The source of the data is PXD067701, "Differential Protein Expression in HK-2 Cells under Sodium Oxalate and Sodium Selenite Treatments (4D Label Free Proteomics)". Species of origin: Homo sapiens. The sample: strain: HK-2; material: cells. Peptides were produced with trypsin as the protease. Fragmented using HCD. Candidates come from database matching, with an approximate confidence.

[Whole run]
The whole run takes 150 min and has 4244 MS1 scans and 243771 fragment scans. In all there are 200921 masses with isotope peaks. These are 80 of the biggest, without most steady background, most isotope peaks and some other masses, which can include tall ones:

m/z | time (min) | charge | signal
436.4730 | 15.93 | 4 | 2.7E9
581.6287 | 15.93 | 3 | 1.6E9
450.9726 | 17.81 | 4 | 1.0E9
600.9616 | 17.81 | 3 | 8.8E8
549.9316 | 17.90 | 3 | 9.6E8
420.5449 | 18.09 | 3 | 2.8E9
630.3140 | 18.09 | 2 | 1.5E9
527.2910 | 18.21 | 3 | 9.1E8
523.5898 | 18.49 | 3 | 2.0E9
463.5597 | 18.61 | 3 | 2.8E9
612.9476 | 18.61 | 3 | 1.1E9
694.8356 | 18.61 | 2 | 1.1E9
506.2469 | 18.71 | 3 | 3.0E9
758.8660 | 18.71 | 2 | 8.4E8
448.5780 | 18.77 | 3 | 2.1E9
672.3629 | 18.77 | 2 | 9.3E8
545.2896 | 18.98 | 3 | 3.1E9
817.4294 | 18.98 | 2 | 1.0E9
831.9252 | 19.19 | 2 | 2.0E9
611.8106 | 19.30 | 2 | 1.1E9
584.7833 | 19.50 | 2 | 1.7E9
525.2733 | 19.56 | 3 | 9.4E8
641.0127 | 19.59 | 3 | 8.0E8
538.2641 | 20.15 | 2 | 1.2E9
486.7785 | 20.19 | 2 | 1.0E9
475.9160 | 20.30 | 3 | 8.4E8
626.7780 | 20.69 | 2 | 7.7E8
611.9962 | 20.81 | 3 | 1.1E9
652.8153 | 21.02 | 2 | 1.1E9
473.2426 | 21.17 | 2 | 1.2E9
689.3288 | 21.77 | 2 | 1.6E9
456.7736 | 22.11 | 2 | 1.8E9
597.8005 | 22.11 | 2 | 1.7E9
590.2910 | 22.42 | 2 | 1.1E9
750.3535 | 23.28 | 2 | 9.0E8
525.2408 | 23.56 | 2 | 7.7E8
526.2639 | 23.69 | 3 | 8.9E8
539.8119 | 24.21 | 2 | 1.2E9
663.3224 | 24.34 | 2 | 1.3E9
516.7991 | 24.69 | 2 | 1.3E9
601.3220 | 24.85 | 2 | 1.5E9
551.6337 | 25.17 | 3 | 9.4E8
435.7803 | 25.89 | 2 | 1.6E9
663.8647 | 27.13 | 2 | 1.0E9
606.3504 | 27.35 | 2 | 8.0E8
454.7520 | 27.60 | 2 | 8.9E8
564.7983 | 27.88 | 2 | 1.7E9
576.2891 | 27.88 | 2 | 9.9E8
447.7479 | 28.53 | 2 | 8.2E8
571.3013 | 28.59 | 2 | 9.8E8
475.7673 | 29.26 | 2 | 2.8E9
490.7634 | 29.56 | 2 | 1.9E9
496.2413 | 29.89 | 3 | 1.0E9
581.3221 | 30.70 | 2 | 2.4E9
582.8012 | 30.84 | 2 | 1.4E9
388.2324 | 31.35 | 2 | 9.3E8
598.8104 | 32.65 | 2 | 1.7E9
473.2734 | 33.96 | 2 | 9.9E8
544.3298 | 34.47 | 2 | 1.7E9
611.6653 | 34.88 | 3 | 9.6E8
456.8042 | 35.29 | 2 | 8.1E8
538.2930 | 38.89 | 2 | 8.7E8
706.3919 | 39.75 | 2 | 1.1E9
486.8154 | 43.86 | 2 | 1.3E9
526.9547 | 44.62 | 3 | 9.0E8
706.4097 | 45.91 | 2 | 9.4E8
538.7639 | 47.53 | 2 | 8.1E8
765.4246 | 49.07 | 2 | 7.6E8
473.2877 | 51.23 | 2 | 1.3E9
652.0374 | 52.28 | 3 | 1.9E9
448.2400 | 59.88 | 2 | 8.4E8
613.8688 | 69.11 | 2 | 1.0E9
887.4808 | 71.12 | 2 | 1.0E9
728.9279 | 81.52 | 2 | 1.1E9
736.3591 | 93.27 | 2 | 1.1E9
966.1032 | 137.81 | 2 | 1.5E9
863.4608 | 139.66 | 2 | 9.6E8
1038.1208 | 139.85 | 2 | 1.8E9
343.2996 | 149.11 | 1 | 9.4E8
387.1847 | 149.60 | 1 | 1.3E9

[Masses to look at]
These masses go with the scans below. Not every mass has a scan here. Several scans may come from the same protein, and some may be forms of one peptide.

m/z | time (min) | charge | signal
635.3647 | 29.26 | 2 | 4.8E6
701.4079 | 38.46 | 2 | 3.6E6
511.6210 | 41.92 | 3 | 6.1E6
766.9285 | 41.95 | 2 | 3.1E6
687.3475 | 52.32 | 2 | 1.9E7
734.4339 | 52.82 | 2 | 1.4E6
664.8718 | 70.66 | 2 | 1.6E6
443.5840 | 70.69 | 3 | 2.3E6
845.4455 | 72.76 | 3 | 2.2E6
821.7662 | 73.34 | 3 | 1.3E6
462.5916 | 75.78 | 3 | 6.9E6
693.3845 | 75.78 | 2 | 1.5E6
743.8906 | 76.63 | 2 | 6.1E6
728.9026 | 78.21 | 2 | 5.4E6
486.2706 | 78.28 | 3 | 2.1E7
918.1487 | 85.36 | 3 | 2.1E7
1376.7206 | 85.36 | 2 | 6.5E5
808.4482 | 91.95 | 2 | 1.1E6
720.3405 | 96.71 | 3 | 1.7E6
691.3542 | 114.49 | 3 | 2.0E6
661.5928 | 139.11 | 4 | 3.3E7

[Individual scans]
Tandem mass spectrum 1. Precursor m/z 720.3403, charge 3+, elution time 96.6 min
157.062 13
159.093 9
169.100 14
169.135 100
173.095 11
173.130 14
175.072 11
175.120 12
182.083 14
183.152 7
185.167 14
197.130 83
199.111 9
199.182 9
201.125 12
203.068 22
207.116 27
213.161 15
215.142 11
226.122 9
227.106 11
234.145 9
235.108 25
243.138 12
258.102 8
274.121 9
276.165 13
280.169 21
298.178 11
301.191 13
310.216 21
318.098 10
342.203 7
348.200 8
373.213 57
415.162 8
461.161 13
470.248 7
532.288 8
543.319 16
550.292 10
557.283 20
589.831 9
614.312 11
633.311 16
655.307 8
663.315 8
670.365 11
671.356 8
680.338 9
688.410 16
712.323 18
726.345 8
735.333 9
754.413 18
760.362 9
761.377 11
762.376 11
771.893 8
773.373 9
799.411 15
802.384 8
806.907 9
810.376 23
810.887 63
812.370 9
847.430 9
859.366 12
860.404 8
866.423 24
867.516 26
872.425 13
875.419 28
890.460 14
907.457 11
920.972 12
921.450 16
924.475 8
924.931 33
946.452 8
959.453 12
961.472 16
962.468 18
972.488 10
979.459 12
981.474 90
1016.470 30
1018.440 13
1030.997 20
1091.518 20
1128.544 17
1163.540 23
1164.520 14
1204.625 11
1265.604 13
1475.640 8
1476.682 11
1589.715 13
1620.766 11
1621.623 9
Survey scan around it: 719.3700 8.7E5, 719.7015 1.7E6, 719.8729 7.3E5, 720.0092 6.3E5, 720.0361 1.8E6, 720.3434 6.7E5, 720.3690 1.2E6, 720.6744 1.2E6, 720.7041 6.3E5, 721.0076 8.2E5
Interpretation: APVTMDSFFFGC(cam)ELSGHTR (prob. 90%)
Fragment annotation: 169.100 -> b2 | 175.120 -> y1 | 207.116 -> y3++ | 276.165 -> y2 | 470.248 -> y4 | 557.283 -> y5 | 670.365 -> y6 | 799.411 -> y7 | 959.453 -> y8 | 1016.470 -> y9 | 1163.540 -> y10

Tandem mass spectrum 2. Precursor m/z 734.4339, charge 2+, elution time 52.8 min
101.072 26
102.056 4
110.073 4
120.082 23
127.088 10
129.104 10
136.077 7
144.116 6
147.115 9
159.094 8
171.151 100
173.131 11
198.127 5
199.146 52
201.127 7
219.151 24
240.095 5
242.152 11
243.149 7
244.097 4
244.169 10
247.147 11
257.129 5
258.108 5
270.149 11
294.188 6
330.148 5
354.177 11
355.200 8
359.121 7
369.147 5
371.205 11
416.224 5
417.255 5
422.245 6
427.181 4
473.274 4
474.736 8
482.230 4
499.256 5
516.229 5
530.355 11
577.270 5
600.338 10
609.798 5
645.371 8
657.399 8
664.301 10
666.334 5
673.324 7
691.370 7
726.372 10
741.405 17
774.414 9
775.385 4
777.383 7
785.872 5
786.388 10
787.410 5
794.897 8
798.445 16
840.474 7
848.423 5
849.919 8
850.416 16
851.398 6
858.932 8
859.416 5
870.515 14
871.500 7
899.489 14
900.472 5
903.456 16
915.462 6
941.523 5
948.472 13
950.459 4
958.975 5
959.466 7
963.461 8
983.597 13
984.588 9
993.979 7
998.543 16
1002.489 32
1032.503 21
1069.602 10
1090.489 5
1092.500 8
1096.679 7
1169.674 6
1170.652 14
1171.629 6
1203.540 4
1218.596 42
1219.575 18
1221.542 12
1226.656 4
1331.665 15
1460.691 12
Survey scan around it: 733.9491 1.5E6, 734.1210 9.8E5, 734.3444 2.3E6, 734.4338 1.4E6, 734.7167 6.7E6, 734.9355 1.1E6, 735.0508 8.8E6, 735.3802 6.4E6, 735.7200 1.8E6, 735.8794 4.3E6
Interpretation: VVVTGITPTPLGEGK (prob. 85%)
Fragment annotation: 102.056 -> E immonium | 129.104 -> y1-H2O | 147.115 -> y1 | 171.151 -> a2 | 199.146 -> b2 | 244.097 -> internal GEG | 600.338 -> y6 | 798.445 -> y8 | 899.489 -> y9 | 1069.602 -> y11 | 1170.652 -> y12

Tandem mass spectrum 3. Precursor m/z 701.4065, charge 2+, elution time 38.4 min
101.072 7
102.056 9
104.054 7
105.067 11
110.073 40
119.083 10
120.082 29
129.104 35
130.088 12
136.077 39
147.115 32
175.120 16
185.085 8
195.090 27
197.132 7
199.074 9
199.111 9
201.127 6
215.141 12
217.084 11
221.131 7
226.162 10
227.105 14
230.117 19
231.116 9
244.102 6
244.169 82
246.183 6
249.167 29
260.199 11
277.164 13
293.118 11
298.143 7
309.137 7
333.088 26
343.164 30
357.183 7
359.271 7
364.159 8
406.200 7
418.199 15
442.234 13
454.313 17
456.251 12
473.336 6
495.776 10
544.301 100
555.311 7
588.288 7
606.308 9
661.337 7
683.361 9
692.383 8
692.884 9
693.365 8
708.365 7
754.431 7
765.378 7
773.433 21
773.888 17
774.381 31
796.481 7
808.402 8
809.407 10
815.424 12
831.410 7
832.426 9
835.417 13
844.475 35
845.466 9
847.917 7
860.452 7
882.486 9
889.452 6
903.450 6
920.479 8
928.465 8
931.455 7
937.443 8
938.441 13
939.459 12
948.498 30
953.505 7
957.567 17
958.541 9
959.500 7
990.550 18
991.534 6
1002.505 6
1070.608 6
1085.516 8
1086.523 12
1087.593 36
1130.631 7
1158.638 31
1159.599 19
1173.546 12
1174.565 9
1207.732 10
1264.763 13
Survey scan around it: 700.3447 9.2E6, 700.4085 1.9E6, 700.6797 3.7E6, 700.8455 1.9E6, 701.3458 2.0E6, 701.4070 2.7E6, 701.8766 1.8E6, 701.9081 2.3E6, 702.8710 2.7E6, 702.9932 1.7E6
Interpretation: HGGGPTVTAGLPLPK (prob. 99%)
Fragment annotation: 110.073 -> H immonium | 129.104 -> y1-H2O | 130.088 -> y1-NH3 | 147.115 -> y1 | 195.090 -> b2 | 230.117 -> internal TAG | 244.169 -> y2 | 309.137 -> b4 | 454.313 -> y4 | 588.288 -> b7-H2O | 606.308 -> b7 | 692.884 -> precursor-NH3++ | 835.417 -> b10 | 948.498 -> b11 | 1158.638 -> b13 | 1207.732 -> y13

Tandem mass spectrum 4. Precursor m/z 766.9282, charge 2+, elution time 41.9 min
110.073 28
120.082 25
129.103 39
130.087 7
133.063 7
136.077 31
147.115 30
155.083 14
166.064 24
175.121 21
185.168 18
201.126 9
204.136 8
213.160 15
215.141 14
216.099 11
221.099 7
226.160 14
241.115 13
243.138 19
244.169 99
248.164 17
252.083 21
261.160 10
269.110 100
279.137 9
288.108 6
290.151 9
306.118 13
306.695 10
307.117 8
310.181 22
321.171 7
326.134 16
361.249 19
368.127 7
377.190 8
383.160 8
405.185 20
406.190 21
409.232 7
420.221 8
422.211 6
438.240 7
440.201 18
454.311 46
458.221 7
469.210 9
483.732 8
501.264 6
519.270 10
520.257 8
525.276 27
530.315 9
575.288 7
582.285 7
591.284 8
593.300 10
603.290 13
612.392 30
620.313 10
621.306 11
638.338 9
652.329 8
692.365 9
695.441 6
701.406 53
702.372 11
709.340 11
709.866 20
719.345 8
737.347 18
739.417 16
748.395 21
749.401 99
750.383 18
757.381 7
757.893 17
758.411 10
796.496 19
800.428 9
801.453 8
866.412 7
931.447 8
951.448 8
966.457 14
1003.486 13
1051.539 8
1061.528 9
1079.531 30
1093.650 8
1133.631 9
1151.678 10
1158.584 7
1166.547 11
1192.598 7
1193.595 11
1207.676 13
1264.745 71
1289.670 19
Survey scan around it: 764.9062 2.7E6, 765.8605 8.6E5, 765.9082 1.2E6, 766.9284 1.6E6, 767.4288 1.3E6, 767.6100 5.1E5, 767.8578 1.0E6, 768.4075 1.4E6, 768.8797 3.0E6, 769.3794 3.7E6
Relative to scan 3, this peptide measures about 131.04 Da heavier. The peaks in common include that scan's y1, y2 and y4. Shifted by that mass: scan 3's b2 to 326.134 (b3 here), b7 to 737.347 (b8 here), b10 to 966.457 (b11 here), b11 to 1079.531 (b12 here), b13 to 1289.670 (b14 here).
Interpretation: MHGGGPTVTAGLPLPK (prob. 99%)
Fragment annotation: 110.073 -> H immonium | 129.103 -> y1-H2O | 130.087 -> y1-NH3 | 147.115 -> y1 | 226.160 -> y2-H2O | 241.115 -> a2 | 244.169 -> y2 | 269.110 -> b2 | 326.134 -> b3 | 383.160 -> b4 | 454.311 -> y4 | 483.732 -> b11++ | 695.441 -> y7 | 701.406 -> y15++ | 719.345 -> b8-H2O | 737.347 -> b8 | 758.411 -> precursor-NH3++ | 796.496 -> y8 | 966.457 -> b11 | 1061.528 -> b12-H2O | 1079.531 -> b12 | 1093.650 -> y11 | 1158.584 -> b13-H2O | 1264.745 -> y14 | 1289.670 -> b14

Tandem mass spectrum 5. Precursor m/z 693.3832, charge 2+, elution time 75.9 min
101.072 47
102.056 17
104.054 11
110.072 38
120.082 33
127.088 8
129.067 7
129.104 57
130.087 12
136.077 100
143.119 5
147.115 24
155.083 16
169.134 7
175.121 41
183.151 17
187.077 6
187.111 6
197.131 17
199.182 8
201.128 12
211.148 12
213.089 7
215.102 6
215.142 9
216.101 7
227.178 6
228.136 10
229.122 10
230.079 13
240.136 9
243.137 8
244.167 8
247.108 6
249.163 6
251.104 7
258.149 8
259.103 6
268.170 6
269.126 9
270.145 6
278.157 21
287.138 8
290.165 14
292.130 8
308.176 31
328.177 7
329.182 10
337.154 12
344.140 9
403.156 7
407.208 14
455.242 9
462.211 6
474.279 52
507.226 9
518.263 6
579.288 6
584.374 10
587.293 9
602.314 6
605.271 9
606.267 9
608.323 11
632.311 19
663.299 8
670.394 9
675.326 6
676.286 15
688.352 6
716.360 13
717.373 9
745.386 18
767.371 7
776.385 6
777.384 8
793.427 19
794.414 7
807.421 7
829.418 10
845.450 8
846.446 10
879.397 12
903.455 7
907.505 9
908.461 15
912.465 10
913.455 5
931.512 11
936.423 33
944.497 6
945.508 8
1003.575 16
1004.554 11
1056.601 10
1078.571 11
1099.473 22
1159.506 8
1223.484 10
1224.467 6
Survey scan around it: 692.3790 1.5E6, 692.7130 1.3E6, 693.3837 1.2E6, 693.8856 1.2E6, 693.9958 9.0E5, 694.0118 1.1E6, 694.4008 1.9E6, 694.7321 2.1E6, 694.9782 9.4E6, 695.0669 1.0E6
Interpretation: GLHFFNPVPVMK (prob. 99%)
Fragment annotation: 104.054 -> M immonium | 110.072 -> H immonium | 120.082 -> F immonium | 129.104 -> y1-H2O | 130.087 -> y1-NH3 | 143.119 -> a2 | 147.115 -> y1 | 278.157 -> y2 | 290.165 -> b3-H2O | 308.176 -> b3 | 407.208 -> b7++ | 455.242 -> b4 | 474.279 -> y4 | 602.314 -> b5 | 608.323 -> y10++ | 670.394 -> y6 | 716.360 -> b6 | 912.465 -> b8 | 931.512 -> y8 | 1078.571 -> y9

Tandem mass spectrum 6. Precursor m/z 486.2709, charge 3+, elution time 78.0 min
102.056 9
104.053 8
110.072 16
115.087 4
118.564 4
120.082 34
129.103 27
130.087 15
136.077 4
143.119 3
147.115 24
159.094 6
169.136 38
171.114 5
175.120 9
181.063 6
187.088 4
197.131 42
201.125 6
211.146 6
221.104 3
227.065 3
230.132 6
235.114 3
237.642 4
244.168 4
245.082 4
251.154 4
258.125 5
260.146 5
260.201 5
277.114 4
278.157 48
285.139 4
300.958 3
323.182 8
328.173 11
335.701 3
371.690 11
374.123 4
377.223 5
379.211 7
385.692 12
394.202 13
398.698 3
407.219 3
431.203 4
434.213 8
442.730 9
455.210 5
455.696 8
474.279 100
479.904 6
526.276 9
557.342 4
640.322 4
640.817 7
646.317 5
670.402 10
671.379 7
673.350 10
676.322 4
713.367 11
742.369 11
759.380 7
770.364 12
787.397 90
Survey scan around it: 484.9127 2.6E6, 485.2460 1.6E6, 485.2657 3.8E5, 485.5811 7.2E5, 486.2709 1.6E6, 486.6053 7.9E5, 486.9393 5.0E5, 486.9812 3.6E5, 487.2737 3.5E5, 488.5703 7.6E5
Compared with scan 5, this peptide measures about 71.04 Da heavier. The peaks in common include that scan's y1, y2, y4 and y6. Moved by the same mass, divided by the ion's charge: scan 5's b3 to 379.211 (b4 here), b4 to 526.276 (b5 here), b5 to 673.350 (b6 here), b6 to 787.397 (b7 here), b7++ to 442.730 (b8++ here).
Interpretation: AGLHFFNPVPVMK (prob. 99%)
Fragment annotation: 104.053 -> M immonium | 110.072 -> H immonium | 120.082 -> F immonium | 129.103 -> y1-H2O | 130.087 -> y1-NH3 | 143.119 -> internal GL-CO | 147.115 -> y1 | 169.136 -> internal PV-CO | 171.114 -> internal GL | 197.131 -> internal PV | 237.642 -> y4++ | 251.154 -> internal LH | 260.146 -> y2-H2O | 278.157 -> y2 | 285.139 -> internal HF | 328.173 -> b6-H2O++ | 335.701 -> y6++ | 377.223 -> y3 | 379.211 -> b4 | 385.692 -> b7-NH3++ | 394.202 -> b7++ | 434.213 -> b8-NH3++ | 442.730 -> b8++ | 474.279 -> y4 | 526.276 -> b5 | 670.402 -> y6 | 673.350 -> b6 | 770.364 -> b7-NH3 | 787.397 -> b7

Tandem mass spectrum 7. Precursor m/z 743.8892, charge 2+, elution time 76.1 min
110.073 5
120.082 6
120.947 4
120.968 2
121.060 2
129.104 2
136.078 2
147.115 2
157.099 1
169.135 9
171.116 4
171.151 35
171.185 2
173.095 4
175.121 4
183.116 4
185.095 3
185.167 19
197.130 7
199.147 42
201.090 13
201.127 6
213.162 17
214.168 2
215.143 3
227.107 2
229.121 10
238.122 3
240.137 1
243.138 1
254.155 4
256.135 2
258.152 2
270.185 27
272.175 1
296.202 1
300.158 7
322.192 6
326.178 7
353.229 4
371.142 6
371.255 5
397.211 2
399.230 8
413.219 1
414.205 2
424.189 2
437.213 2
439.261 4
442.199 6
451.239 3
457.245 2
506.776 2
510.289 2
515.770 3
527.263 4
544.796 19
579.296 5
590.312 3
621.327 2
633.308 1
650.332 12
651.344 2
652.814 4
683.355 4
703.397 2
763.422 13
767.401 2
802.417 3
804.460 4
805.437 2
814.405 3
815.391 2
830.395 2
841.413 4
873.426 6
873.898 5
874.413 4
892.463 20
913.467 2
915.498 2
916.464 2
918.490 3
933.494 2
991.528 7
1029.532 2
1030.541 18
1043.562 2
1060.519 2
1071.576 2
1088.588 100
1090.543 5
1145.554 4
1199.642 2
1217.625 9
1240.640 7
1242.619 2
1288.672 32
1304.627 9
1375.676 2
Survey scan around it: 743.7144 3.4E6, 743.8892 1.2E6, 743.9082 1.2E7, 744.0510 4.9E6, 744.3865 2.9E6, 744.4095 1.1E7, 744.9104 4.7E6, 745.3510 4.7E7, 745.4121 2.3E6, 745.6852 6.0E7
Interpretation: LDIDPETITWQR (prob. 90%)
Fragment annotation: 175.121 -> y1 | 201.127 -> a2 | 229.121 -> b2 | 506.776 -> y8-H2O++ | 515.770 -> y8++ | 590.312 -> y4 | 621.327 -> y10-NH3++ | 703.397 -> y5 | 916.464 -> y7-NH3 | 933.494 -> y7 | 1030.541 -> y8 | 1240.640 -> y10-H2O

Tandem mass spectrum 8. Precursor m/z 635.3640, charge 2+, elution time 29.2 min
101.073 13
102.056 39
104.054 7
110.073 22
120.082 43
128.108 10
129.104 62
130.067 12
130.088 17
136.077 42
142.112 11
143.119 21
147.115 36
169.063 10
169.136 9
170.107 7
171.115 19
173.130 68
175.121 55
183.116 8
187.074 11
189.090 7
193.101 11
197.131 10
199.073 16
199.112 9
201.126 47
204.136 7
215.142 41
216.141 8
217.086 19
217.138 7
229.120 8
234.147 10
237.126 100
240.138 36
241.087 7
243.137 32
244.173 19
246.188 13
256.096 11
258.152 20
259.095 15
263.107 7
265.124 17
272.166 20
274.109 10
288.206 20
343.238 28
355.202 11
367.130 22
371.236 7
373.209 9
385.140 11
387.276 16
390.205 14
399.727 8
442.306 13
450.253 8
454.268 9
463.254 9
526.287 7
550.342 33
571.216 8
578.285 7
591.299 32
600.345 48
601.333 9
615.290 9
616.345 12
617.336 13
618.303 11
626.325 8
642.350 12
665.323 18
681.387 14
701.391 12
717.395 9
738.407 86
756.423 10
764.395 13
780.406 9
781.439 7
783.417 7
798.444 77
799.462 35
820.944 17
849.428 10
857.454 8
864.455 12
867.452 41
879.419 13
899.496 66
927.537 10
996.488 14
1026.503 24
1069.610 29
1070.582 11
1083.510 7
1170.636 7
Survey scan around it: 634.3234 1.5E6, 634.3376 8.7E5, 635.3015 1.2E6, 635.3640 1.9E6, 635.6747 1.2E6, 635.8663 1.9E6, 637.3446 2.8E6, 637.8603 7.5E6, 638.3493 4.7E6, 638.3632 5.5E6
Relative to scan 2, the neutral mass is about 198.14 Da lighter. Recurring here: that scan's y1, y6, y8, y9, y11 and y12.
Interpretation: VTGITPTPLGEGK (prob. 99%)
Fragment annotation: 102.056 -> E immonium | 129.104 -> y1-H2O | 130.088 -> y1-NH3 | 147.115 -> y1 | 173.130 -> a2 | 183.116 -> b2-H2O | 201.126 -> b2 | 204.136 -> y2 | 240.138 -> b3-H2O | 258.152 -> b3 | 272.166 -> internal TGI | 343.238 -> a4 | 371.236 -> b4 | 390.205 -> y4 | 399.727 -> y8++ | 450.253 -> y9++ | 454.268 -> b5-H2O | 600.345 -> y6 | 701.391 -> y7 | 798.444 -> y8 | 899.496 -> y9 | 1069.610 -> y11 | 1170.636 -> y12

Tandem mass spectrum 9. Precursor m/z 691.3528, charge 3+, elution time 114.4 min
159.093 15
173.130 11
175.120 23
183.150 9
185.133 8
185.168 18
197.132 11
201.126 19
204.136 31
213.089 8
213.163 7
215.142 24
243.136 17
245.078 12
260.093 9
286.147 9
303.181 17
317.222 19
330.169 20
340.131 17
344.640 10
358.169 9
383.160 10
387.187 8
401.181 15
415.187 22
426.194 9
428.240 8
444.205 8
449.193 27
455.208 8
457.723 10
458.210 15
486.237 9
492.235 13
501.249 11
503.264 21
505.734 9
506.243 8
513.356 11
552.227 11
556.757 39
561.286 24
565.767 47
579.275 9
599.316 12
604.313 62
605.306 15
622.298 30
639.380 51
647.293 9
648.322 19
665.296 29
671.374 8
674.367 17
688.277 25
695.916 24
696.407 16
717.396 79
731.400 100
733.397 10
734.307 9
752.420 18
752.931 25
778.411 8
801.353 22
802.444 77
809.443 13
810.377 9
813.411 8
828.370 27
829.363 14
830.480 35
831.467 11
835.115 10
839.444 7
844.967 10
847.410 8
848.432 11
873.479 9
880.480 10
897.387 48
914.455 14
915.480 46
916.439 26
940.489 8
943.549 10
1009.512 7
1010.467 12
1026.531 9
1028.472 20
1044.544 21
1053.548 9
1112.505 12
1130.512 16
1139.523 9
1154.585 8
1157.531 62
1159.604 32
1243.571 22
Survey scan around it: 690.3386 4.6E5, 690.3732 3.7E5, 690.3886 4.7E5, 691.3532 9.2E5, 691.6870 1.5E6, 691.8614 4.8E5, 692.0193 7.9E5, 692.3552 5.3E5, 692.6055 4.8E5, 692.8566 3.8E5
Interpretation: DHSPDLYSLELAGLDEIGK (prob. 99%)
Fragment annotation: 204.136 -> y2 | 317.222 -> y3 | 330.169 -> internal SLE | 340.131 -> b3 | 415.187 -> internal GLDE | 449.193 -> b8-H2O++ | 505.734 -> b9-H2O++ | 561.286 -> y5 | 579.275 -> b10++ | 647.293 -> b6-H2O | 665.296 -> b6 | 674.367 -> y6 | 731.400 -> y7 | 752.420 -> y14-NH3++ | 802.444 -> y8 | 809.443 -> y15-H2O++ | 828.370 -> b7 | 897.387 -> b8-H2O | 1010.467 -> b9-H2O | 1026.531 -> y10-H2O | 1028.472 -> b9 | 1044.544 -> y10 | 1139.523 -> b10-H2O | 1157.531 -> b10

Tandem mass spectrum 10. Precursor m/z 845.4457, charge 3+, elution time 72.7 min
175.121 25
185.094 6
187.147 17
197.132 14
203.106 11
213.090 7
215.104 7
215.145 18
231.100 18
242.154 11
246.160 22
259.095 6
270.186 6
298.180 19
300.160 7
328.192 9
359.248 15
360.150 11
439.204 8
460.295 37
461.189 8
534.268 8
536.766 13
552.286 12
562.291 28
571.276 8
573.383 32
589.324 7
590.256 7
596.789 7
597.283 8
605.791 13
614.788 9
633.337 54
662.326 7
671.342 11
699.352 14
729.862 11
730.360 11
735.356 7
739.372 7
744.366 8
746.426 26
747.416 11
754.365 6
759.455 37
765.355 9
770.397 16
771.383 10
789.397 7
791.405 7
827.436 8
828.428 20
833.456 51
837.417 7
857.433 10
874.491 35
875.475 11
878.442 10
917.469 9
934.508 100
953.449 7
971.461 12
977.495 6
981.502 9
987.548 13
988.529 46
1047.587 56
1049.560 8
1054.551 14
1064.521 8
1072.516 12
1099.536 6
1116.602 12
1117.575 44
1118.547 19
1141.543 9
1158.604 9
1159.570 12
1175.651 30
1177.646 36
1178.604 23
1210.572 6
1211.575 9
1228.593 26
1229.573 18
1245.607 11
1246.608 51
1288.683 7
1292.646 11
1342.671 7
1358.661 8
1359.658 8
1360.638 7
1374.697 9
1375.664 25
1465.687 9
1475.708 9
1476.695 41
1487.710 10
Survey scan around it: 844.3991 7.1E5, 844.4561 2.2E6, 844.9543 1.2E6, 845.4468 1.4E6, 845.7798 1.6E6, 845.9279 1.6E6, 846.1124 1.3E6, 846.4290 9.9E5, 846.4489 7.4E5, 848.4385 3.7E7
Interpretation: AEHTIFASNTSSLQITSIANATTR (prob. 99%)
Fragment annotation: 175.121 -> y1 | 439.204 -> b4 | 534.268 -> b5-H2O | 536.766 -> b10++ | 552.286 -> b5 | 562.291 -> y5 | 571.276 -> b11-H2O++ | 614.788 -> b12-H2O++ | 633.337 -> y6 | 671.342 -> b13-H2O++ | 699.352 -> b6 | 735.356 -> b14-H2O++ | 744.366 -> b14++ | 746.426 -> y7 | 770.397 -> b7 | 833.456 -> y8 | 857.433 -> b8 | 917.469 -> y9-NH3 | 934.508 -> y9 | 953.449 -> b9-H2O | 971.461 -> b9 | 1047.587 -> y10 | 1072.516 -> b10 | 1141.543 -> b11-H2O | 1158.604 -> y11-NH3 | 1159.570 -> b11 | 1175.651 -> y11 | 1228.593 -> b12-H2O | 1229.573 -> b12-NH3 | 1359.658 -> b13 | 1487.710 -> b14

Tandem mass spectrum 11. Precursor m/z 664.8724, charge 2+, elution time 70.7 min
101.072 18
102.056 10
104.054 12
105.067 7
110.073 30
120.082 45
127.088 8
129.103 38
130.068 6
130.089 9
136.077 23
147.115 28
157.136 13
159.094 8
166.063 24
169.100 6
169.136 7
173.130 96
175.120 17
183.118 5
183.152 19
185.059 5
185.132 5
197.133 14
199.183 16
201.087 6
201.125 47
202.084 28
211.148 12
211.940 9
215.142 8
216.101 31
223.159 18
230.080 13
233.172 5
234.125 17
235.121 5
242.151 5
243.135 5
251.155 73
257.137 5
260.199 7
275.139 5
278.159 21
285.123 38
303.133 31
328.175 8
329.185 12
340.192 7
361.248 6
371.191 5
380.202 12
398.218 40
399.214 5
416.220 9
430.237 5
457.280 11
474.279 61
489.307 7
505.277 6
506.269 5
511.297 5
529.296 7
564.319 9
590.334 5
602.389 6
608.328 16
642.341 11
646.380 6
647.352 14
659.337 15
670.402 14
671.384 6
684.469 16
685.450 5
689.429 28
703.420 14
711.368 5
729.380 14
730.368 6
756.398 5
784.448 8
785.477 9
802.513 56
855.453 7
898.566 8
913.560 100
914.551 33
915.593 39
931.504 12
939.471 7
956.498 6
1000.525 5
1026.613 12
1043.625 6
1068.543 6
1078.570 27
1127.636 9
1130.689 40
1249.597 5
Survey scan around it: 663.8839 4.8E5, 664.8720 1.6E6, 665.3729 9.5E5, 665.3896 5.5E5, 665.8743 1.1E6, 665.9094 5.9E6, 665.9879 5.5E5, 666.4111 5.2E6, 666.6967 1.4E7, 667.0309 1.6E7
Against scan 5, this peptide measures about 57.02 Da lighter. The peaks in common include scan 5's y1, y2, y4, y6, y8, y9 and y10++. Moved by the same mass: scan 5's b3 to 251.155 (b2 here), b4 to 398.218 (b3 here), b6 to 659.337 (b5 here), b8 to 855.453 (b7 here).
Interpretation: LHFFNPVPVMK (prob. 99%)
Fragment annotation: 104.054 -> M immonium | 110.073 -> H immonium | 120.082 -> F immonium | 129.103 -> y1-H2O | 130.089 -> y1-NH3 | 147.115 -> y1 | 223.159 -> a2 | 251.155 -> b2 | 278.159 -> y2 | 328.175 -> internal PVM | 380.202 -> b3-H2O | 398.218 -> b3 | 474.279 -> y4 | 608.328 -> y10++ | 659.337 -> b5 | 670.402 -> y6 | 756.398 -> b6 | 784.448 -> y7 | 855.453 -> b7 | 931.504 -> y8 | 1078.570 -> y9

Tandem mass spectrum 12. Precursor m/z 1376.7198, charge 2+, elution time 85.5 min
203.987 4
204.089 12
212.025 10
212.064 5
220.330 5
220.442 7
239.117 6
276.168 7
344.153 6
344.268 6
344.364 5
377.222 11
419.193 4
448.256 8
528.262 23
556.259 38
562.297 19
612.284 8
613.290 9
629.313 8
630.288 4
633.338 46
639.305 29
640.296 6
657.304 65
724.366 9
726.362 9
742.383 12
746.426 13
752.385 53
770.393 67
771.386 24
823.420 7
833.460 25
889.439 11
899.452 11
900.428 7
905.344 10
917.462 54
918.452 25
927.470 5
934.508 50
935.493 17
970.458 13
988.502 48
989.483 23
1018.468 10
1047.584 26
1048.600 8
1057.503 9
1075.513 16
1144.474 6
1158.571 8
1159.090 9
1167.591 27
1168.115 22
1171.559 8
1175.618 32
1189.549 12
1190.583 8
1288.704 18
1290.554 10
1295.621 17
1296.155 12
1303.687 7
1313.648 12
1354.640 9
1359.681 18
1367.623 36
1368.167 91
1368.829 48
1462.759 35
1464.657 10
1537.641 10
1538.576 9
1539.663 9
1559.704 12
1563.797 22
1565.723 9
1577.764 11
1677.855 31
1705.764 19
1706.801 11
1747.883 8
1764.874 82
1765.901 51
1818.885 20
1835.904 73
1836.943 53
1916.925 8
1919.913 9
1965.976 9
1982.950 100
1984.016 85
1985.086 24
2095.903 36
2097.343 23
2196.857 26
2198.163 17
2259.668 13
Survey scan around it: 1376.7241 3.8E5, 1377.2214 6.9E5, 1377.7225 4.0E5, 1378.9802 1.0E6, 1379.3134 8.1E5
Compared with scan 10, the neutral mass is about 218.11 Da heavier. Recurring here: scan 10's y5, y6, y7, y8, y9 and y10. Moved by the same mass: that scan's b4 to 657.304 (b6 here), b5 to 770.393 (b7 here), b6 to 917.462 (b8 here), b7 to 988.502 (b9 here), b9 to 1189.549 (b11 here).
Interpretation: FAAEHTIFASNTSSLQITSIANATTR (prob. 99%)
Fragment annotation: 239.117 -> internal HT | 276.168 -> y2 | 377.222 -> y3 | 419.193 -> b4 | 448.256 -> y4 | 528.262 -> a5 | 556.259 -> b5 | 562.297 -> y5 | 633.338 -> y6 | 657.304 -> b6 | 746.426 -> y7 | 752.385 -> b7-H2O | 770.393 -> b7 | 833.460 -> y8 | 899.452 -> b8-H2O | 917.462 -> b8 | 934.508 -> y9 | 988.502 -> b9 | 1047.584 -> y10 | 1057.503 -> b10-H2O | 1075.513 -> b10 | 1159.090 -> y22-NH3++ | 1167.591 -> y22++ | 1171.559 -> b11-H2O | 1175.618 -> y11 | 1189.549 -> b11 | 1288.704 -> y12 | 1368.167 -> precursor-NH3++ | 1462.759 -> y14 | 1464.657 -> b14 | 1577.764 -> b15 | 1677.855 -> y16 | 1747.883 -> y17-NH3 | 1764.874 -> y17 | 1818.885 -> b17 | 1919.913 -> b18 | 1965.976 -> y19-NH3

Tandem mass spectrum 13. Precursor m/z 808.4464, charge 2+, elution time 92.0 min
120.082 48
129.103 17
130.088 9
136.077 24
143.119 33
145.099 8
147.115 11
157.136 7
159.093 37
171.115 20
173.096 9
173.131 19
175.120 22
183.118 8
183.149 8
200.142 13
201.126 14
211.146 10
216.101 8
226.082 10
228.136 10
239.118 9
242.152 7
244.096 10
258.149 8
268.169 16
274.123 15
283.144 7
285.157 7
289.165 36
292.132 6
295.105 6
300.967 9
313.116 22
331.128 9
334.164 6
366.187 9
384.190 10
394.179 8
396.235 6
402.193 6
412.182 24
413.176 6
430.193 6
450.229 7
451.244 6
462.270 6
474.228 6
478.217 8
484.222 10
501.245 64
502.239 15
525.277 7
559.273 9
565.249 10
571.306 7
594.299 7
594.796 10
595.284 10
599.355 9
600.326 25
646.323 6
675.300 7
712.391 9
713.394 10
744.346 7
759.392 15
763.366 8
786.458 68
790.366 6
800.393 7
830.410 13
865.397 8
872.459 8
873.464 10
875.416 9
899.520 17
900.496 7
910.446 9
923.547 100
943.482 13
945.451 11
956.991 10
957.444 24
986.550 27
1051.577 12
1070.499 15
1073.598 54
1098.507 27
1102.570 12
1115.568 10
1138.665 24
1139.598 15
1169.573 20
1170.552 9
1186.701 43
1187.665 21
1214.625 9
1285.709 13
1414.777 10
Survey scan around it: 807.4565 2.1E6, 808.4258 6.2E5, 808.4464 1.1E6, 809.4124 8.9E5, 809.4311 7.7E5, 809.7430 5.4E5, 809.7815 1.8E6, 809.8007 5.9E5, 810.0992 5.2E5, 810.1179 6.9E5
Interpretation: ENSVLSSLPLNSLSR (prob. 99%)
Fragment annotation: 175.120 -> y1 | 216.101 -> a2 | 226.082 -> b2-H2O | 244.096 -> b2 | 313.116 -> b3-H2O | 331.128 -> b3 | 412.182 -> b4-H2O | 413.176 -> b4-NH3 | 430.193 -> b4 | 462.270 -> y4 | 525.277 -> b5-H2O | 559.273 -> y5-NH3 | 786.458 -> y7 | 830.410 -> b8 | 899.520 -> y8 | 910.446 -> b9-NH3 | 986.550 -> y9 | 1073.598 -> y10 | 1186.701 -> y11

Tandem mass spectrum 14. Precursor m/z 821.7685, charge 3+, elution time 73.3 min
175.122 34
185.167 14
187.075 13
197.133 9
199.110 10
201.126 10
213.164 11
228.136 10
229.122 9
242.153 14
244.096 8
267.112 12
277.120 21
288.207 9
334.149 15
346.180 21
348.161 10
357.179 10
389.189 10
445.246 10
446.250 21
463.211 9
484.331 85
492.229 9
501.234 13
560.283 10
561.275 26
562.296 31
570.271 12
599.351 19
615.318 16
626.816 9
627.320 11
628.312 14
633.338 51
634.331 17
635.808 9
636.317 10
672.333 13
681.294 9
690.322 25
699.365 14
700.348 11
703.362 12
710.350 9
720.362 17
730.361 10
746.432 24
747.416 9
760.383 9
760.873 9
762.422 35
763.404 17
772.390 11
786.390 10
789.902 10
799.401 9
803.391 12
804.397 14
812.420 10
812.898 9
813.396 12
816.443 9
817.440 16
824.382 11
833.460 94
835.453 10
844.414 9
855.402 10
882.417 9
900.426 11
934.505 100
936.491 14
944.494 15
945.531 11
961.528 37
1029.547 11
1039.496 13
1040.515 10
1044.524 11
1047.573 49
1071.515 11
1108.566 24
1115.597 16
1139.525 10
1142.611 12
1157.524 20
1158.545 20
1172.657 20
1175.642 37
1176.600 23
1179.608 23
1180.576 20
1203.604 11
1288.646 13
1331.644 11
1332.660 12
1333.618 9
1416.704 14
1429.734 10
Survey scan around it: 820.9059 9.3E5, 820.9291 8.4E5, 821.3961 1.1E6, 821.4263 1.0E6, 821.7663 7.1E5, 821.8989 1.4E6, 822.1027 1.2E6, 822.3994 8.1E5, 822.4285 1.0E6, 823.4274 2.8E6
Against scan 10, the neutral mass is about 71.03 Da lighter. The peaks in common include scan 10's y1, y5, y6, y7, y8, y9, y10 and y11. Moved by the same mass: scan 10's b6 to 628.312 (b5 here), b7 to 699.365 (b6 here), b8 to 786.390 (b7 here), b9 to 900.426 (b8 here), b13 to 1288.646 (b12 here).
Interpretation: EHTIFASNTSSLQITSIANATTR (prob. 99%)
Fragment annotation: 175.122 -> y1 | 267.112 -> b2 | 492.229 -> b9-H2O++ | 501.234 -> b9++ | 562.296 -> y5 | 615.318 -> y6-H2O | 628.312 -> b5 | 633.338 -> y6 | 635.808 -> b12-H2O++ | 699.365 -> b6 | 746.432 -> y7 | 786.390 -> b7 | 816.443 -> y8-NH3 | 833.460 -> y8 | 882.417 -> b8-H2O | 900.426 -> b8 | 934.505 -> y9 | 1047.573 -> y10 | 1157.524 -> b11-H2O | 1175.642 -> y11 | 1288.646 -> b12 | 1416.704 -> b13

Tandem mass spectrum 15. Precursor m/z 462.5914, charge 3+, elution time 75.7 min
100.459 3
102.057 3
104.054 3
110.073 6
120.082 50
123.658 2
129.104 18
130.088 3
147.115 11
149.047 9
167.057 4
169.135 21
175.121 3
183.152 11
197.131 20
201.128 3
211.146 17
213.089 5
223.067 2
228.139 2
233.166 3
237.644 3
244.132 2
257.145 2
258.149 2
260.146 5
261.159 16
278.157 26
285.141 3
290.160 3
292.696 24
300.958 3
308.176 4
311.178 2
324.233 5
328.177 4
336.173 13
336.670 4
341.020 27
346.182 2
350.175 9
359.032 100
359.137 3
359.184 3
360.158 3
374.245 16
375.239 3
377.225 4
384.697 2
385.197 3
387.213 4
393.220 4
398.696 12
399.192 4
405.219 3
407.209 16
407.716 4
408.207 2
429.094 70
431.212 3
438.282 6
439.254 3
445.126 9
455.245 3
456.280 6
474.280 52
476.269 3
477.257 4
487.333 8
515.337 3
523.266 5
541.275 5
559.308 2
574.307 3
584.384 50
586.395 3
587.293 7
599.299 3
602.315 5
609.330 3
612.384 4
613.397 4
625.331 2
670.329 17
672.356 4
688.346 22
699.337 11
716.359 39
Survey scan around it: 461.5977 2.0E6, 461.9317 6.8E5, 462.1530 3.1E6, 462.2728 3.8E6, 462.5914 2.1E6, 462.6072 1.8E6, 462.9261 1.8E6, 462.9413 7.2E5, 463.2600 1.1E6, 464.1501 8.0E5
Same neutral mass as scan 5, in a different charge state and at about the same time. Shared peaks include that scan's b3, b4, b5, b6, b7++, y1, y2 and y4.
Interpretation: GLHFFNPVPVMK (prob. 99%)
Fragment annotation: 104.054 -> M immonium | 110.073 -> H immonium | 120.082 -> F immonium | 129.104 -> y1-H2O | 130.088 -> y1-NH3 | 147.115 -> y1 | 237.644 -> y4++ | 260.146 -> y2-H2O | 278.157 -> y2 | 308.176 -> b3 | 377.225 -> y3 | 398.696 -> b7-NH3++ | 407.209 -> b7++ | 455.245 -> b4 | 474.280 -> y4 | 602.315 -> b5 | 699.337 -> b6-NH3 | 716.359 -> b6

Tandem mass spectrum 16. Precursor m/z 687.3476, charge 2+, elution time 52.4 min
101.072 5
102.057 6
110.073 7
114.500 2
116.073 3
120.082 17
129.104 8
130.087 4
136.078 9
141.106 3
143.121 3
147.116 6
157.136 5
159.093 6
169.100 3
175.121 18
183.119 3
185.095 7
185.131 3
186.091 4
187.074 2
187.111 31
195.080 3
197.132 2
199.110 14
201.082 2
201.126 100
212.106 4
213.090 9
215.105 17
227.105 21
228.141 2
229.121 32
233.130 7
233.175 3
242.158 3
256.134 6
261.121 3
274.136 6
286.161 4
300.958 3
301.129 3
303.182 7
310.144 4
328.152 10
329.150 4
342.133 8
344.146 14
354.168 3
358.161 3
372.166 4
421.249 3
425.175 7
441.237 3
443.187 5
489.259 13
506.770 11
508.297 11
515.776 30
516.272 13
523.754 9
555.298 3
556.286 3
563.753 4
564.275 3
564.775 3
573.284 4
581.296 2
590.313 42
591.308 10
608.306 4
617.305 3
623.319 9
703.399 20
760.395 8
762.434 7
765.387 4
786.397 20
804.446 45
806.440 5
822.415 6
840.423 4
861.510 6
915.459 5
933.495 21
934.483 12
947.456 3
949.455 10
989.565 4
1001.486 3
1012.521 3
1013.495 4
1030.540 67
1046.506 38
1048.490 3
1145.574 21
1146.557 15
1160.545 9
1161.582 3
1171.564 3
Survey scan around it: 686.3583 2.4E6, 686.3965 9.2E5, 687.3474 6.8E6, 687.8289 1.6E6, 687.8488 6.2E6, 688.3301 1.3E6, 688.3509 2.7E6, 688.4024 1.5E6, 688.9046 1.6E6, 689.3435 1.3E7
Compared with scan 7, this peptide measures about 113.08 Da lighter. The peaks in common include scan 7's y1, y4, y5, y7, y8 and y8++.
Interpretation: DIDPETITWQR (prob. 99%)
Fragment annotation: 101.072 -> Q immonium | 102.057 -> E immonium | 159.093 -> W immonium | 175.121 -> y1 | 185.095 -> internal DP-CO | 199.110 -> internal PE-CO | 201.126 -> a2 | 213.090 -> internal DP | 227.105 -> internal PE | 229.121 -> b2 | 303.182 -> y2 | 310.144 -> internal PET-H2O | 328.152 -> internal PET | 342.133 -> internal DPE | 344.146 -> b3 | 441.237 -> internal PETI | 489.259 -> y3 | 506.770 -> y8-H2O++ | 515.776 -> y8++ | 564.775 -> y9-NH3++ | 573.284 -> y9++ | 590.313 -> y4 | 703.399 -> y5 | 804.446 -> y6 | 933.495 -> y7 | 1030.540 -> y8 | 1145.574 -> y9

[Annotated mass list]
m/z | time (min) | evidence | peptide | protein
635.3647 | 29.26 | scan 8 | VTGITPTPLGEGK | MTHFD1
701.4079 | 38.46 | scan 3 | HGGGPTVTAGLPLPK | MTHFD1
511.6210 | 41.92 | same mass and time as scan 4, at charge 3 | MHGGGPTVTAGLPLPK | MTHFD1
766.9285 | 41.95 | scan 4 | MHGGGPTVTAGLPLPK | MTHFD1
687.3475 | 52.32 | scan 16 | DIDPETITWQR | MTHFD1
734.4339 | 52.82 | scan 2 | VVVTGITPTPLGEGK | MTHFD1
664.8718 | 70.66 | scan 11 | LHFFNPVPVMK | HADH
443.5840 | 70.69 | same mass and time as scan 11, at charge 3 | LHFFNPVPVMK | HADH
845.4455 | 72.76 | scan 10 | AEHTIFASNTSSLQITSIANATTR | HADH
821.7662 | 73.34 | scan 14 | EHTIFASNTSSLQITSIANATTR | HADH
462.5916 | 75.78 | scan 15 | GLHFFNPVPVMK | HADH
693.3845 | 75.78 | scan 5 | GLHFFNPVPVMK | HADH
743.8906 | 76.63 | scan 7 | LDIDPETITWQR | MTHFD1
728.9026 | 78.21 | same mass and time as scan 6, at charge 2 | AGLHFFNPVPVMK | HADH
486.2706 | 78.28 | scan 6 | AGLHFFNPVPVMK | HADH
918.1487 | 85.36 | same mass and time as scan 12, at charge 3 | FAAEHTIFASNTSSLQITSIANATTR | HADH
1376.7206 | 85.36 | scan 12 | FAAEHTIFASNTSSLQITSIANATTR | HADH
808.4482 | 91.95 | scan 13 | ENSVLSSLPLNSLSR | ATP6AP2
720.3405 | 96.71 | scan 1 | APVTMDSFFFGC(cam)ELSGHTR | NPM3
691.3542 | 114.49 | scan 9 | DHSPDLYSLELAGLDEIGK | ATP6AP2
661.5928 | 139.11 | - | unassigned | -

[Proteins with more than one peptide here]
- Scans 2, 3, 4, 7, 8 and 16: 6 peptides of C-1-tetrahydrofolate synthase, cytoplasmic (MTHFD1, P11586). These scans cover residues 372-386, 521-532 and 706-721 of its 935 residues.
- Scans 5, 6, 10, 11, 12, 14 and 15: 6 peptides of Hydroxyacyl-coenzyme A dehydrogenase, mitochondrial (HADH, Q16836). These scans cover residues 137-162 and 167-179 of its 314 residues.
- Scans 9 and 13: 2 peptides of Renin receptor (ATP6AP2, O75787). These scans cover residues 161-175 and 206-224 of its 350 residues.